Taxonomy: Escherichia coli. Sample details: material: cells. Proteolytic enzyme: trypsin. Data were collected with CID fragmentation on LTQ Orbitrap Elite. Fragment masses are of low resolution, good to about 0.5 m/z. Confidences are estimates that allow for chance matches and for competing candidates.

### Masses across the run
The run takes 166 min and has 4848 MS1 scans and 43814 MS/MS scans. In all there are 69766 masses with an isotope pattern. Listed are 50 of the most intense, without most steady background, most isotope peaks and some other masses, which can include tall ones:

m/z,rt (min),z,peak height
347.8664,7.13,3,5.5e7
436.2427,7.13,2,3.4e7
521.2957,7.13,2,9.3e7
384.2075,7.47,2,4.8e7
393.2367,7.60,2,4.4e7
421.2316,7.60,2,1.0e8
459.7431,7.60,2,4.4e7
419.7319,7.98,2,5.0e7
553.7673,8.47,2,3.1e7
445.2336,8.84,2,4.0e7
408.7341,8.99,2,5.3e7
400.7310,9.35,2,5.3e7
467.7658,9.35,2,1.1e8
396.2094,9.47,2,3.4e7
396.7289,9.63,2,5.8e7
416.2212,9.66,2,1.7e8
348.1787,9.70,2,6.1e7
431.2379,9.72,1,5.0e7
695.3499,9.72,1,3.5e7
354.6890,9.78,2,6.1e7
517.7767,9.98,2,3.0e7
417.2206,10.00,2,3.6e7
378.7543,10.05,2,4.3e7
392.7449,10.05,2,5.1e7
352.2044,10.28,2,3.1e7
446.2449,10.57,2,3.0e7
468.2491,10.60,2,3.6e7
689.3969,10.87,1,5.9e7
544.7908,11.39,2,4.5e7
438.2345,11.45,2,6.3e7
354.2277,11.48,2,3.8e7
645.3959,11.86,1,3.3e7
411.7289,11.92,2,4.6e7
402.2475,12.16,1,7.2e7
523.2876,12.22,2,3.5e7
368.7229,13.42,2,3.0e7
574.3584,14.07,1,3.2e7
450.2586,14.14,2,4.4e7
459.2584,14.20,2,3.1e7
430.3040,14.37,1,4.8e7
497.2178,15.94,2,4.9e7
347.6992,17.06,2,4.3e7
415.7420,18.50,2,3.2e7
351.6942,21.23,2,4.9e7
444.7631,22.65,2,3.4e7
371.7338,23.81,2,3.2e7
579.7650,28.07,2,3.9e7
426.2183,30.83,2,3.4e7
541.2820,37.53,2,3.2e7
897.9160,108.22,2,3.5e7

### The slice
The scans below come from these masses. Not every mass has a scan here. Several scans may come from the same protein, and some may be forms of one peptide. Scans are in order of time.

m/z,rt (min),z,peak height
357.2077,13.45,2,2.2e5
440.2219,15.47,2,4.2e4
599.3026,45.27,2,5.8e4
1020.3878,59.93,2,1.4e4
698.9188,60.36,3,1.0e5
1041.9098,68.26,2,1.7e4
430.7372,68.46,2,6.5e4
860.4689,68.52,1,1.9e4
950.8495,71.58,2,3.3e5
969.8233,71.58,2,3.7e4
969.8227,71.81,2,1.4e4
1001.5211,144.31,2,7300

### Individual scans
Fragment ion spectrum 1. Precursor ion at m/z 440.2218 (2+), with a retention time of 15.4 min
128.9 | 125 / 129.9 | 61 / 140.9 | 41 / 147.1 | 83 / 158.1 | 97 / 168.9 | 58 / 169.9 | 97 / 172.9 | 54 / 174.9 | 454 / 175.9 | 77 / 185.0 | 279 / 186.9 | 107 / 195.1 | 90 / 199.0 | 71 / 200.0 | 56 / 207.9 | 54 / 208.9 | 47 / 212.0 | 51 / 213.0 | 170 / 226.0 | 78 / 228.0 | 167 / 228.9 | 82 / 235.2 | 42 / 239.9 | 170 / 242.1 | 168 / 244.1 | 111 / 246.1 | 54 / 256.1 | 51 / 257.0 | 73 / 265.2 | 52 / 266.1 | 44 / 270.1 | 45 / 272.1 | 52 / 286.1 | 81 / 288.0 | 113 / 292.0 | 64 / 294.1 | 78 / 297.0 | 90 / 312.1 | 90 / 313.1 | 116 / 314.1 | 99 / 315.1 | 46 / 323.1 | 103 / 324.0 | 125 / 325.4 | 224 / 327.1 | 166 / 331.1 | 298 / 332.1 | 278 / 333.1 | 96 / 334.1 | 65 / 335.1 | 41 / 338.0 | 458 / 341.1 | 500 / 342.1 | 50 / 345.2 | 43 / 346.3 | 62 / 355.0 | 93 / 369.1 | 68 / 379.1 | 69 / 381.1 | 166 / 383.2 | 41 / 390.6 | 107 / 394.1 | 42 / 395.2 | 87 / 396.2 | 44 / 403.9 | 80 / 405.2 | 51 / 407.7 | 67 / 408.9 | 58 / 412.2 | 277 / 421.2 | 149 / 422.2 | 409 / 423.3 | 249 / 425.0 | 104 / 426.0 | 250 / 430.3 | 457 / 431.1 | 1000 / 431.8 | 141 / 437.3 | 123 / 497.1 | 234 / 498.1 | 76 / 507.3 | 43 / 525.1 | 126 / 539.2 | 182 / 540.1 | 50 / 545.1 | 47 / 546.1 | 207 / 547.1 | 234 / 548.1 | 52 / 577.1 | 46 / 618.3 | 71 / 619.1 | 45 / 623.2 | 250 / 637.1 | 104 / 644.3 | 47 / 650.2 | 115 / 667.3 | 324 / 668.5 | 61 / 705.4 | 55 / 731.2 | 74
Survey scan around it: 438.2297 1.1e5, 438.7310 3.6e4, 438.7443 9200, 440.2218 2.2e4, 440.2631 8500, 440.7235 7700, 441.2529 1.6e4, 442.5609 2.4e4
Peak labels:
precursor-H2O++ 431.1
y_2 338.0
y_1 174.9
b_4-NH3 426.0
y_5 623.2
b_2-NH3 239.9
b_5-NH3 525.1
y_3 437.3
b_4-H2O 425.0
b_3-NH3 297.0
y_5++ 312.1
a_3 286.1
b_2 257.0
Sequence: QQGEVYR, probability 90%

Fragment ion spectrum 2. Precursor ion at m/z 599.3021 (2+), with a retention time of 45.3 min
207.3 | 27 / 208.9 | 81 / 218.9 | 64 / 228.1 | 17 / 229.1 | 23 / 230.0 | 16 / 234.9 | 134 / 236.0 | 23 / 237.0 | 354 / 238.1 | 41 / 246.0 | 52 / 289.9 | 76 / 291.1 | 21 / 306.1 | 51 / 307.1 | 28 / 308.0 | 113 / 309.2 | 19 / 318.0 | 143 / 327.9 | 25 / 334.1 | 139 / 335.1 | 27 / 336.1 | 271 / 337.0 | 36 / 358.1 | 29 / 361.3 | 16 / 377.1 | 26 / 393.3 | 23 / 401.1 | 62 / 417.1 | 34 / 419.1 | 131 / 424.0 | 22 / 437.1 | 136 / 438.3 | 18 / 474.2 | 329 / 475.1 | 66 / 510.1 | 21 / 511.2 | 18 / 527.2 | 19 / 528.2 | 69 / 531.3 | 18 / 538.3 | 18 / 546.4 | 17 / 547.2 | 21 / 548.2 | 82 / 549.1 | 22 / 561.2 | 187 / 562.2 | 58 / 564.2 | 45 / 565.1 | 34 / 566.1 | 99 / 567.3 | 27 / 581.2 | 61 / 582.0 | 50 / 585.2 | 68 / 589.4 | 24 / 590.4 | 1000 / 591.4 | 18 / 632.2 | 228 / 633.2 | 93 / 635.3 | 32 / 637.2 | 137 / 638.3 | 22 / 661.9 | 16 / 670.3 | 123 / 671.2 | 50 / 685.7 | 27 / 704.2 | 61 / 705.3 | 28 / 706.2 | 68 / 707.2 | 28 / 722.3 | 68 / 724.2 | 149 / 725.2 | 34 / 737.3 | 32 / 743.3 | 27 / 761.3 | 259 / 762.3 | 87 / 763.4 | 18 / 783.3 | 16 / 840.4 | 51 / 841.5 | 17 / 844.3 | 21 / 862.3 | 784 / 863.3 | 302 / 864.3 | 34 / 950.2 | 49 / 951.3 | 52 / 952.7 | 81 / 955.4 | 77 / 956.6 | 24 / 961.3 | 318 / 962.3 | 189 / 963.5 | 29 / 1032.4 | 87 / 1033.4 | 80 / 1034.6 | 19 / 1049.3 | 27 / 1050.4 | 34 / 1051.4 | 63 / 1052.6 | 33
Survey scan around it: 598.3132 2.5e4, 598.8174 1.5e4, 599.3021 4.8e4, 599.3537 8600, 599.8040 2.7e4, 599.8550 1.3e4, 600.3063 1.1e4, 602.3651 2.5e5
Peak labels:
precursor-H2O++ 590.4
y_8 862.3
b_2 237.0
y_4 474.2
y_9 961.3
y_8 isotope 863.3
b_3 336.1
y_7 761.3
y_6 632.2
y_9 isotope 962.3
y_5 561.2
b_7 724.2
b_3-H2O 318.0
b_6 637.2
b_4 437.1
b_4-H2O 419.1
a_3 308.0
b_5 566.1
y_6 isotope 633.2
y_10 1032.4
y_7 isotope 762.3
b_5-H2O 548.2
a_2 208.9
b_7-H2O 706.2
y_4 isotope 475.1
b_2-H2O 218.9
b_10 1051.4
y_5 isotope 562.2
y_2 246.0
b_7 isotope 725.2
b_10 isotope 1052.6
b_7-H2O isotope 707.2
b_5 isotope 567.3
y_7-H2O 743.3
y_3 377.1
y_2-NH3 229.1
b_6 isotope 638.3
b_5-H2O isotope 549.1
y_8-H2O 844.3
b_4 isotope 438.3
Sequence: [+27.9949]-HAVTEASPMVK, probability 85%

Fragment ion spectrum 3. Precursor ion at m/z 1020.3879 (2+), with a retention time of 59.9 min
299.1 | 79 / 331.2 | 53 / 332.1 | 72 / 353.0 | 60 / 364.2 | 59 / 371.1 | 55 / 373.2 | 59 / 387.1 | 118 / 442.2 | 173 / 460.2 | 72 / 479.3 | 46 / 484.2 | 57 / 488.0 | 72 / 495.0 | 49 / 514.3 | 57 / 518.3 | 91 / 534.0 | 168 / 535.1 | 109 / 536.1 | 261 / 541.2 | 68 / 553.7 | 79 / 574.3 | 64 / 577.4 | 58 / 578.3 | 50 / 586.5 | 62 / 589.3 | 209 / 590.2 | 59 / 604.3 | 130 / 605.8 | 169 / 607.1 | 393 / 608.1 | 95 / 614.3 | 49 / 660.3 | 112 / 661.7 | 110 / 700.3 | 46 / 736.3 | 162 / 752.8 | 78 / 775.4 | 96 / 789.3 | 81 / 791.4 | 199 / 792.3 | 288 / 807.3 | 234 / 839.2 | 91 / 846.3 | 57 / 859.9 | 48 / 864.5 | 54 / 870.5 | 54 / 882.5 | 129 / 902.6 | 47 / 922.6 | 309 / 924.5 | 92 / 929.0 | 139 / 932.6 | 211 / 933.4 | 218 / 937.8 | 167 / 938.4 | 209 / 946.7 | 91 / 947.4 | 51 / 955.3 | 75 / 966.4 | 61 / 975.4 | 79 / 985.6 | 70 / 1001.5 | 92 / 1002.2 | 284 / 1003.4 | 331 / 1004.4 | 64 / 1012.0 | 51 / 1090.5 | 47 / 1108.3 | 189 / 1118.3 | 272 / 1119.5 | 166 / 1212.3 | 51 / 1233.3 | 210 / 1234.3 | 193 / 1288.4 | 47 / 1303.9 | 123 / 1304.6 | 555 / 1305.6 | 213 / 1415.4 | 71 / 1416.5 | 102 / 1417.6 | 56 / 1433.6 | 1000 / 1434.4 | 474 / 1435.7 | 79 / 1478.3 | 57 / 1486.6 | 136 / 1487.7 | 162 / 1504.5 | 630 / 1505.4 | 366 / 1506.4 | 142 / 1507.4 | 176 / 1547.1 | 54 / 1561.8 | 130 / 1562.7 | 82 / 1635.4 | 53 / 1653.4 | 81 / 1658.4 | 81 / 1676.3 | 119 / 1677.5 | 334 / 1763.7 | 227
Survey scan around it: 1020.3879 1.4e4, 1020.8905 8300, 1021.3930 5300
Peak labels:
b_13 1433.6
b_14 1504.5
b_12 1304.6
b_13 isotope 1434.4
y_6 607.1
b_14 isotope 1505.4
b_9 1003.4
y_9 922.6
b_10 1118.3
y_5 536.1
y_8 807.3
b_17 1763.7
b_12 isotope 1305.6
b_8 932.6
b_11 1233.3
b_11 isotope 1234.3
y_11 1108.3
b_4 534.0
b_10 isotope 1119.5
y_7 736.3
b_14-NH3 1487.7
b_14-H2O 1486.6
b_15 1561.8
b_17++ 882.5
b_3 387.1
b_13-NH3 1416.5
y_6 isotope 608.1
b_15 isotope 1562.7
y_16 1653.4
y_8-H2O 789.3
a_9 975.4
b_13-H2O 1415.4
b_9 isotope 1004.4
y_3 364.2
a_5 577.4
b_13-NH3 isotope 1417.6
y_4 479.3
Sequence: RDDFAN[-17.0265]ETADDAEAGDSEE, probability 70%

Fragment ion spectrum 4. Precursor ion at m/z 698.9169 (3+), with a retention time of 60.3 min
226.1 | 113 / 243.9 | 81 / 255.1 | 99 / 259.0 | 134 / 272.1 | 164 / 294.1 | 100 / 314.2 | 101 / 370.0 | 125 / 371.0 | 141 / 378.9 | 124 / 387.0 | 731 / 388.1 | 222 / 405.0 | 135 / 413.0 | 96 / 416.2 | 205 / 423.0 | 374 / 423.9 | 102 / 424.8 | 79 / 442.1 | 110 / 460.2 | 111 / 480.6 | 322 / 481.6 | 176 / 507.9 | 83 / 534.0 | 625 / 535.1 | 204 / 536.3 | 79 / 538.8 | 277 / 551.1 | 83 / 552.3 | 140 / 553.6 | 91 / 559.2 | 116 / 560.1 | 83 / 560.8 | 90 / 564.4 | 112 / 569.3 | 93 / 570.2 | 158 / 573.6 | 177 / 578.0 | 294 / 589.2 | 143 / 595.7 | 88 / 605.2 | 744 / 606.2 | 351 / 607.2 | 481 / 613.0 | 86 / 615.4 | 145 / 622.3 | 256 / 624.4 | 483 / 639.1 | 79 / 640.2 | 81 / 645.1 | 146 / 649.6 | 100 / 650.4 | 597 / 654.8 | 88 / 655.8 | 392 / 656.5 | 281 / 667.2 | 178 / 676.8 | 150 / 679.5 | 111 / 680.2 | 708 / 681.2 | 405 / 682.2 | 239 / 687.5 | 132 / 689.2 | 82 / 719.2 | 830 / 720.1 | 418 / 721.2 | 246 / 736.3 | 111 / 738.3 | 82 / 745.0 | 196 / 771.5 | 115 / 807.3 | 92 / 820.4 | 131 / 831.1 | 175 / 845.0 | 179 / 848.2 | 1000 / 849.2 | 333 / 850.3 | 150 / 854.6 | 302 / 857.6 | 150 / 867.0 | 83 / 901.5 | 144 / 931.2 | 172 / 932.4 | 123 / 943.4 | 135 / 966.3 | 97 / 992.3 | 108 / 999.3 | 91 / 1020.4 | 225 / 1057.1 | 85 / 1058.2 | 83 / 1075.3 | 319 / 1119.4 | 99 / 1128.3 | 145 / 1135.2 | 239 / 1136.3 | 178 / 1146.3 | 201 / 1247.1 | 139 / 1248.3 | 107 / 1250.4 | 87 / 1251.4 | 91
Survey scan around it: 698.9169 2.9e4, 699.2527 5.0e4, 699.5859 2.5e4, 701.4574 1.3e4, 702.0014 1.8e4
Peak labels: -
Sequence: no peptide assigned

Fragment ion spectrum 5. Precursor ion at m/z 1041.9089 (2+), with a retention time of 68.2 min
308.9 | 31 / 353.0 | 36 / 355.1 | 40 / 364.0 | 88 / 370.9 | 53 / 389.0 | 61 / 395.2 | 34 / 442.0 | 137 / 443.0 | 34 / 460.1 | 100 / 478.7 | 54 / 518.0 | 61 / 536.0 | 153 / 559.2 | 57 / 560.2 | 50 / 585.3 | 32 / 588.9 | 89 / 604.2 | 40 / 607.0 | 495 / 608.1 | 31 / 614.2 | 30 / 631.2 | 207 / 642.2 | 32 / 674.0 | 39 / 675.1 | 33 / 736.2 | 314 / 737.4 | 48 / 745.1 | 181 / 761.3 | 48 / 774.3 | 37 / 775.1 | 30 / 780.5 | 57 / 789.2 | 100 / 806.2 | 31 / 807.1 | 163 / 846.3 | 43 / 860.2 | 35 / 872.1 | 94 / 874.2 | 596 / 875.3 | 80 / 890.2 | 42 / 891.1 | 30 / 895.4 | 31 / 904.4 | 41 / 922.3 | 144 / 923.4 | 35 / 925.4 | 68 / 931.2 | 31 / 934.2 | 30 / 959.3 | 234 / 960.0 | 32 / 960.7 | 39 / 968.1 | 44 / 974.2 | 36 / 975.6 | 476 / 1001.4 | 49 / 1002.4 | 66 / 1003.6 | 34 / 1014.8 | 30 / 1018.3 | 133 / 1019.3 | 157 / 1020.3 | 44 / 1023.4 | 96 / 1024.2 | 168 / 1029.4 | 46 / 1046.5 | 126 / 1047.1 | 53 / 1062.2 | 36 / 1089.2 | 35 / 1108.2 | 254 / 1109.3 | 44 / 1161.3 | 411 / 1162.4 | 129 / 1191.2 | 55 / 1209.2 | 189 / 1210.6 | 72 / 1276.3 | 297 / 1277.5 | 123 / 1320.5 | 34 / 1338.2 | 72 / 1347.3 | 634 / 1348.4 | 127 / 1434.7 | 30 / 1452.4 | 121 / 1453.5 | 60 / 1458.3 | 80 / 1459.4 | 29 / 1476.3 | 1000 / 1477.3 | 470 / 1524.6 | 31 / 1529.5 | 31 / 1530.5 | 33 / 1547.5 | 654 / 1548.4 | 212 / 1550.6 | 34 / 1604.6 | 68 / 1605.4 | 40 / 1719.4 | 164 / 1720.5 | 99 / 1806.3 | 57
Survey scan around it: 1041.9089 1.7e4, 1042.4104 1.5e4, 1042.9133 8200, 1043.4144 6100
Peak labels:
b_13 1476.3
b_14 1547.5
b_12 1347.3
b_7 874.2
y_6 607.0
b_13 isotope 1477.3
b_10 1161.3
y_7 736.2
b_11 1276.3
y_11 1108.2
b_14 isotope 1548.4
b_5 631.2
y_12 1209.2
b_6 745.1
b_16 1719.4
y_8 807.1
y_5 536.0
y_9 922.3
a_9 1018.3
b_10 isotope 1162.4
b_12 isotope 1348.4
b_9 1046.5
b_11 isotope 1277.5
y_14 1452.4
y_8-H2O 789.2
b_16 isotope 1720.5
y_3 364.0
b_7 isotope 875.3
b_13-H2O 1458.3
b_15 1604.6
y_5-H2O 518.0
y_14 isotope 1453.5
y_12-H2O 1191.2
y_11 isotope 1109.3
a_7 846.3
y_9 isotope 923.4
b_14-NH3 1530.5
b_14-H2O 1529.5
y_6 isotope 608.1
b_5-NH3 614.2
Sequence: [+26.0157]-RDDFANETADDAEAGDSEE, probability 80%

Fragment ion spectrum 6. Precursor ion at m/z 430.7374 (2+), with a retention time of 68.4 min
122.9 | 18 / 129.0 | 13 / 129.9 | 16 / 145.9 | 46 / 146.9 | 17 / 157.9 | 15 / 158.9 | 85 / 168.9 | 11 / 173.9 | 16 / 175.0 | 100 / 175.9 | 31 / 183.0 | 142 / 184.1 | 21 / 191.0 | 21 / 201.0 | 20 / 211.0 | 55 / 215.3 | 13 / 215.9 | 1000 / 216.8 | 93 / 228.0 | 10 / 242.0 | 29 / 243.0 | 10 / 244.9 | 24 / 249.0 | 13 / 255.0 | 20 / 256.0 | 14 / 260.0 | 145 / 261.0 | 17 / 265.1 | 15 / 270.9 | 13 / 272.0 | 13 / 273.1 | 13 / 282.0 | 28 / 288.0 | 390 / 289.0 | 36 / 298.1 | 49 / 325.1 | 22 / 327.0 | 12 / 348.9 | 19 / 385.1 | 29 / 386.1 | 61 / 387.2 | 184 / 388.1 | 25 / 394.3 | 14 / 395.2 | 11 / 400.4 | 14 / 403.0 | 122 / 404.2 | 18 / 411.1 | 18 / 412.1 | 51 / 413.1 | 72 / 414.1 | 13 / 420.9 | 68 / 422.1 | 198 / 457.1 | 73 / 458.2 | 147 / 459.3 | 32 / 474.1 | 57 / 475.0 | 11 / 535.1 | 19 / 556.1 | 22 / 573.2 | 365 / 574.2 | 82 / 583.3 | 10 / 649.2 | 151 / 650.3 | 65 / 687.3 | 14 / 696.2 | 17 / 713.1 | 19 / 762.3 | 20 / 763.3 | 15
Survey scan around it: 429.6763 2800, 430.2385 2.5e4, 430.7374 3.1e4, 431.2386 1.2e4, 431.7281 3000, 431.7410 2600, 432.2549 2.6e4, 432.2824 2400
Peak labels:
b_2 or y_2 288.0
y_5 573.2
y_3 387.2
y_4 458.2
a_2 260.0
b_3 403.0
y_1 175.0
y_5 isotope 574.2
b_4-NH3 457.1
b_3-NH3 386.1
b_4 474.1
a_1 145.9
y_4 isotope 459.3
b_3-H2O 385.1
y_3 isotope 388.1
b_3 isotope 404.2
b_4 isotope 475.0
Sequence: [+26.0157]-FNDAVIR, probability 90%

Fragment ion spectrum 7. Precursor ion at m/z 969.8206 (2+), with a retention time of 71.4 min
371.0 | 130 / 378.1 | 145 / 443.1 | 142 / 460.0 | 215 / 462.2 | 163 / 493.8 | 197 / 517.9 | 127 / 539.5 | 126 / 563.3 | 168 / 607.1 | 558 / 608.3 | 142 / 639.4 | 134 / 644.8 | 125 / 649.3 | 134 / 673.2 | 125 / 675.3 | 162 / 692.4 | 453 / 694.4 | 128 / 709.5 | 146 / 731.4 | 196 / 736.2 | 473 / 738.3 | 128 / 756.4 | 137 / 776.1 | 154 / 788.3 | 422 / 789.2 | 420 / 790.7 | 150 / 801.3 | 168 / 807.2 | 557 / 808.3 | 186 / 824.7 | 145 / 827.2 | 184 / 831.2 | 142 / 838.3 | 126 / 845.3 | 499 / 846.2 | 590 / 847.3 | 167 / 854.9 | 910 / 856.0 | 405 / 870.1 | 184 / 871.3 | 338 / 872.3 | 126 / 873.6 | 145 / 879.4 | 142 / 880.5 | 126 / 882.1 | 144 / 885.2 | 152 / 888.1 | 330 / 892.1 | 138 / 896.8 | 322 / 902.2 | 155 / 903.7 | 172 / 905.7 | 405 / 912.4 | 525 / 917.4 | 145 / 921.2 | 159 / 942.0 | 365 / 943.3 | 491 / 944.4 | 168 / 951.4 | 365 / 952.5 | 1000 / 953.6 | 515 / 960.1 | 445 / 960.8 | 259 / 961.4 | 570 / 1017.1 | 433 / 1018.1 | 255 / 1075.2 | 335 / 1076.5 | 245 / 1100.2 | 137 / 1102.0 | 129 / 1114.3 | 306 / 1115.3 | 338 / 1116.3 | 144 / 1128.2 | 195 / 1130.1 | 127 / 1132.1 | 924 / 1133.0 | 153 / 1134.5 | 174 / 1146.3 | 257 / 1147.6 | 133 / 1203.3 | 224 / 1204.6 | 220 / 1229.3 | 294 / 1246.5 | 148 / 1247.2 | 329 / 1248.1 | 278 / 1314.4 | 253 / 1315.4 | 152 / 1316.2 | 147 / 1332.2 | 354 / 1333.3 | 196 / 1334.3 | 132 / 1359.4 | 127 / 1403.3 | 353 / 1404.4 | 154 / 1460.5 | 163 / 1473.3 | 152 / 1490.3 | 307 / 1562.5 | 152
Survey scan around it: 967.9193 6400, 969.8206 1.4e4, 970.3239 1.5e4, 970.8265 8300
Peak labels:
b_10 1132.1
b_8-H2O 846.2
y_6 607.1
y_8 807.2
y_7 736.2
b_6 692.4
b_9 1017.1
b_12 1332.2
b_13 1403.3
y_10 1075.2
y_12 1247.2
y_14 1490.3
y_12-H2O 1229.3
y_12 isotope 1248.1
precursor-H2O++ 960.8
y_11 1146.3
b_9 isotope 1018.1
b_11 1203.3
b_12 isotope 1333.3
y_11-H2O 1128.2
y_8 isotope 808.3
b_14 1460.5
b_13 isotope 1404.4
b_7-NH3 776.1
b_10 isotope 1133.0
y_14-NH3 1473.3
b_3 378.1
y_6 isotope 608.3
Sequence: DDFANETADDAEAGDSEE with a calcium ion in place of two protons (+37.947 Da); the site is not settled, probability 90%

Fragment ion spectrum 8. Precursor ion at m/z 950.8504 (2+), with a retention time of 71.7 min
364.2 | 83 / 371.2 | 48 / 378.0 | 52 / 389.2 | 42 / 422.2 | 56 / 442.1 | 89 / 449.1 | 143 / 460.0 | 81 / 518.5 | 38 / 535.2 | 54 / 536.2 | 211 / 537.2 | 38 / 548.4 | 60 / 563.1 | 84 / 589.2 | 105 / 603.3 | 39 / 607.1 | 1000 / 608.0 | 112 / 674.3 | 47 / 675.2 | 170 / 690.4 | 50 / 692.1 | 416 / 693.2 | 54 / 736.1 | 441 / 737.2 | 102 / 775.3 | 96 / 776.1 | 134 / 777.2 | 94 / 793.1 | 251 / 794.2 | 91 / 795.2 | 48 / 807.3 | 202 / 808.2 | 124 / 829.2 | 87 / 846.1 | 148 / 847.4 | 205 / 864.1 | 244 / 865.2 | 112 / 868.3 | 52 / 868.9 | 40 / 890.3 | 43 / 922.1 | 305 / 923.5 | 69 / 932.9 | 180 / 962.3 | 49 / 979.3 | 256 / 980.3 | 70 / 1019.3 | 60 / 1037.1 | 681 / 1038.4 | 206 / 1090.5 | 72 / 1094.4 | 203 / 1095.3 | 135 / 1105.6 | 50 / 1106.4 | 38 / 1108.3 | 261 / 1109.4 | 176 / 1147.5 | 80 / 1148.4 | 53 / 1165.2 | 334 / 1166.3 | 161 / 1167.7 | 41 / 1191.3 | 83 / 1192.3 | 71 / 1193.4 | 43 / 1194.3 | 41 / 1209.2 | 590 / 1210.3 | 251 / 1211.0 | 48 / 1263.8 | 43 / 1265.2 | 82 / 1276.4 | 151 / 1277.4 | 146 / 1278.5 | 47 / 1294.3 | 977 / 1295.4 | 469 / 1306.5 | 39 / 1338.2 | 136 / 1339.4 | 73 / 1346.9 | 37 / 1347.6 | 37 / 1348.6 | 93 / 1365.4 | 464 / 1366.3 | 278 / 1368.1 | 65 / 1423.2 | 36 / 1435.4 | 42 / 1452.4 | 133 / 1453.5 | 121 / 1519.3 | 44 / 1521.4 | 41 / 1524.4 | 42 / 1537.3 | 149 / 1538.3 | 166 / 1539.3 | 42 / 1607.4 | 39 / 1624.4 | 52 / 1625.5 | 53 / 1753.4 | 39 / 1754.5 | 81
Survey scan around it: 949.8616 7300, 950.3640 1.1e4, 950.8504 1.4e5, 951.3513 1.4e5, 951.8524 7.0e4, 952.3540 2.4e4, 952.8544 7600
Against scan 7, this peptide measures about 37.94 Da lighter. Shared peaks include scan 7's b_3, b_6, y_6, y_7 and y_8. Moved by the same mass: that scan's b_9 to 979.3, b_10 to 1094.4, b_11 to 1165.2, b_12 to 1294.3, b_13 to 1365.4.
Peak labels:
y_6 607.1
b_12 1294.3
y_10 1037.1
y_12 1209.2
b_12 isotope 1295.4
b_13 1365.4
y_7 736.1
b_6 692.1
b_11 1165.2
y_9 922.1
b_13 isotope 1366.3
y_11 1108.3
b_9 979.3
y_12 isotope 1210.3
b_7 793.1
b_8 864.1
y_5 536.2
b_8-NH3 847.4
b_10 1094.4
y_8 807.3
y_11 isotope 1109.4
b_6-NH3 675.2
b_15 isotope 1538.3
b_11 isotope 1166.3
b_12-H2O 1276.4
b_15 1537.3
b_8-H2O 846.1
b_12-H2O isotope 1277.4
b_4 449.1
y_13 1338.2
b_10 isotope 1095.3
b_7-NH3 776.1
y_14 1452.4
y_8 isotope 808.2
y_14 isotope 1453.5
y_6 isotope 608.0
b_8 isotope 865.2
y_7 isotope 737.2
b_7-H2O 775.3
b_7 isotope 794.2
b_5 563.1
y_12-H2O 1191.3
y_3 364.2
y_13 isotope 1339.4
y_12-H2O isotope 1192.3
b_9 isotope 980.3
y_10-H2O 1019.3
a_5 535.2
b_6 isotope 693.2
b_16 isotope 1625.5
b_3 378.0
b_16 1624.4
b_9-NH3 962.3
b_15-H2O 1519.3
y_14-NH3 1435.4
b_17 1753.4
b_16-NH3 1607.4
y_5 isotope 537.2
Sequence: DDFANETADDAEAGDSEE, probability 99%

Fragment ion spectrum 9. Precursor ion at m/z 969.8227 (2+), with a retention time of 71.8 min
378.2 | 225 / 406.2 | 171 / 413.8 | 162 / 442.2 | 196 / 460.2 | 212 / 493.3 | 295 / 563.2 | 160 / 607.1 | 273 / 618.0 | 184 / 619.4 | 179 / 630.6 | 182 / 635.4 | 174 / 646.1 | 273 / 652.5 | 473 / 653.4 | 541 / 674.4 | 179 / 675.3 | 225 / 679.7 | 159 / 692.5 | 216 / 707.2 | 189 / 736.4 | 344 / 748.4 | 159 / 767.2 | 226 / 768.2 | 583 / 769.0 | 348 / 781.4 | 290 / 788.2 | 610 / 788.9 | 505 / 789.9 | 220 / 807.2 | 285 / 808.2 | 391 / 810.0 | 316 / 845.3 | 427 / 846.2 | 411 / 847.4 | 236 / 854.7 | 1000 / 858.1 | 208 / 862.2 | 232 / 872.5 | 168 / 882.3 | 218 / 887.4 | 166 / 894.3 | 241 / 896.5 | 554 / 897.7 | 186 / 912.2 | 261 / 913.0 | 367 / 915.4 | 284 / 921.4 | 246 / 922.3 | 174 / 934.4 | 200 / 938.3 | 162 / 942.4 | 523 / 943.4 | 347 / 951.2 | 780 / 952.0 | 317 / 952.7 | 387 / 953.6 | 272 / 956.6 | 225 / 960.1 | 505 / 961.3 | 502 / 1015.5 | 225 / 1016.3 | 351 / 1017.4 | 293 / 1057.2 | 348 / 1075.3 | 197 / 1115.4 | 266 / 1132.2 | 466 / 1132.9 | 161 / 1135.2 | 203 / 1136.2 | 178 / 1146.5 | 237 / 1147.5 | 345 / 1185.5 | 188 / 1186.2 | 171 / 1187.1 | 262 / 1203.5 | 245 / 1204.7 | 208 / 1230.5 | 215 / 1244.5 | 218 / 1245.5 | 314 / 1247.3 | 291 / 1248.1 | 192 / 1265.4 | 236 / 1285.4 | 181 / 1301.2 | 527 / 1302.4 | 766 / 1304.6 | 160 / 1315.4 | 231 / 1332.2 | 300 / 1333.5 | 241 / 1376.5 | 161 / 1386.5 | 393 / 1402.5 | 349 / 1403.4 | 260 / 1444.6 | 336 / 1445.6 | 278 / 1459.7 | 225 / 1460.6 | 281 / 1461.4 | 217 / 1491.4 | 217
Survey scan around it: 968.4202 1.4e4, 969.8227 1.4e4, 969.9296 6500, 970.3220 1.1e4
Same precursor as scan 7 and at about the same time. A modification may sit on another residue here, which would move the fragments between the two sites. The peaks in common include scan 7's b_12, b_14, y_6, y_7, y_8, y_10, y_11 and y_12.
Peak labels:
y_9 960.1
b_10 1132.2
y_7 736.4
b_12 1332.2
y_12 1247.3
y_8 807.2
b_14 1460.6
y_6 607.1
b_10-NH3 1115.4
b_11 1203.5
y_11 1146.5
b_12-NH3 1315.4
b_3 378.2
b_6-NH3 675.3
b_14 isotope 1461.4
b_11 isotope 1204.7
y_10 1075.3
b_11-H2O 1185.5
b_6-H2O 674.4
y_13 1376.5
b_5 563.2
Sequence: DDFANETADDAEAGDSEE with a calcium ion in place of two protons (+37.947 Da) (unlocalised), probability 90%

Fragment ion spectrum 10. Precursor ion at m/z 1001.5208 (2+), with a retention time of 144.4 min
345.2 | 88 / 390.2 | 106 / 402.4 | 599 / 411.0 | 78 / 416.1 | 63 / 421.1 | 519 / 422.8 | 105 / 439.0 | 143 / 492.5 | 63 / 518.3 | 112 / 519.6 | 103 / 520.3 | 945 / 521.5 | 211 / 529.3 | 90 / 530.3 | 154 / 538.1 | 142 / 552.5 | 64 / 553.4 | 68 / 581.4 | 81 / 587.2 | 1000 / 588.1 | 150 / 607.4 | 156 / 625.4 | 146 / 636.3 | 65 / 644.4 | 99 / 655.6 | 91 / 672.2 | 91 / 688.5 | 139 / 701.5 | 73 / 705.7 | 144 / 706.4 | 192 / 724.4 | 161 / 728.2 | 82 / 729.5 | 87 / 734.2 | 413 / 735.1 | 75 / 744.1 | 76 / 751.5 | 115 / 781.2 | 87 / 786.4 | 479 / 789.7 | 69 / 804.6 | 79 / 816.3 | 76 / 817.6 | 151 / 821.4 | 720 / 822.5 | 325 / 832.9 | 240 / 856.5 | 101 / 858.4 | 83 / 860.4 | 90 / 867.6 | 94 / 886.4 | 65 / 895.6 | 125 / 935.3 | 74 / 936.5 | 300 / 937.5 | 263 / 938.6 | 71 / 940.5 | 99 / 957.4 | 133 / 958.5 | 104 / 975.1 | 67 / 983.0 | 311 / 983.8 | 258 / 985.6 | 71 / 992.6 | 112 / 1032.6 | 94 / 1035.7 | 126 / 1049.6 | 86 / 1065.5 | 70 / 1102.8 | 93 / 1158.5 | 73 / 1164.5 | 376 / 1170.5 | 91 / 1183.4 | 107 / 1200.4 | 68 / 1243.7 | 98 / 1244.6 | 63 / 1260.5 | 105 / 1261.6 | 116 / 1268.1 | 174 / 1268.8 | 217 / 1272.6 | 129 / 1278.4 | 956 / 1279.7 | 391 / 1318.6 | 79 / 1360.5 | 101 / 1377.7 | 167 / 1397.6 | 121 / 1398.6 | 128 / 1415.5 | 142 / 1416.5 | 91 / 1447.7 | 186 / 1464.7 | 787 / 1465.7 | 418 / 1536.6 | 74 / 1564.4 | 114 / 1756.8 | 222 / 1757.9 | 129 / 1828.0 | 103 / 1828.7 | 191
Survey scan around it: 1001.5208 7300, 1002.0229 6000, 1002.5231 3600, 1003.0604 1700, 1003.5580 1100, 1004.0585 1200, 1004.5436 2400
Peak labels:
y_6 587.2
y_12 1278.4
b_5-H2O 520.3
y_14 1464.7
y_8 821.4
y_4 402.4
b_4-H2O 421.1
y_14 isotope 1465.7
y_7 734.2
y_11 1164.5
y_8 isotope 822.5
y_9 or b_9-NH3 936.5
y_16++ 832.9
b_17 1756.8
b_7-H2O 706.4
y_13 1377.7
b_7 724.4
b_6-H2O 607.4
y_5 530.3
y_6 isotope 588.1
b_6 625.4
b_4 439.0
b_5 538.1
b_13 1415.5
b_17 isotope 1757.9
b_13-NH3 1398.6
b_13-H2O 1397.6
y_12-NH3 1261.6
precursor-H2O++ 992.6
y_12-H2O 1260.5
b_18 1828.0
b_13 isotope 1416.5
y_3 345.2
y_10 1049.6
a_4 411.0
y_7 isotope 735.1
b_9-H2O 935.3
Sequence: [-17.0265]-QIITVSVNDLDSFGQGVAR, probability 99%

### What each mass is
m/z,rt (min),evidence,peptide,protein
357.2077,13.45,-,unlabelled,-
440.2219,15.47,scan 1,QQGEVYR,mutL
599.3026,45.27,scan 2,[+27.9949]-HAVTEASPMVK,rpsF
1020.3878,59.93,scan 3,RDDFAN[-17.0265]ETADDAEAGDSEE (uncertain),"rpsF, if the peptide is right"
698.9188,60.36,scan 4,unlabelled,-
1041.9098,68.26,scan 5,[+26.0157]-RDDFANETADDAEAGDSEE (uncertain),"rpsF, if the peptide is right"
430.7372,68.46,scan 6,[+26.0157]-FNDAVIR,rpsF
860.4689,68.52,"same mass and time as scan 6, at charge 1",[+26.0157]-FNDAVIR,rpsF
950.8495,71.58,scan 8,DDFANETADDAEAGDSEE,rpsF
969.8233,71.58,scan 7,"DDFANETADDAEAGDSEE and a calcium ion in place of two protons (+37.947 Da), position not fixed by the fragments",rpsF
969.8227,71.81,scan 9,DDFANETADDAEAGDSEE with a calcium ion in place of two protons (+37.947 Da); the site is not settled,rpsF
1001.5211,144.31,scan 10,[-17.0265]-QIITVSVNDLDSFGQGVAR,rlmD

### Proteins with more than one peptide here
- Scans 2, 6, 7, 8 and 9: 3 peptides of Small ribosomal subunit protein bS6 (rpsF, P02358). These scans cover residues 80-86, 94-104 and 114-131 of its 135 residues. Scans 3 and 5 may belong here too.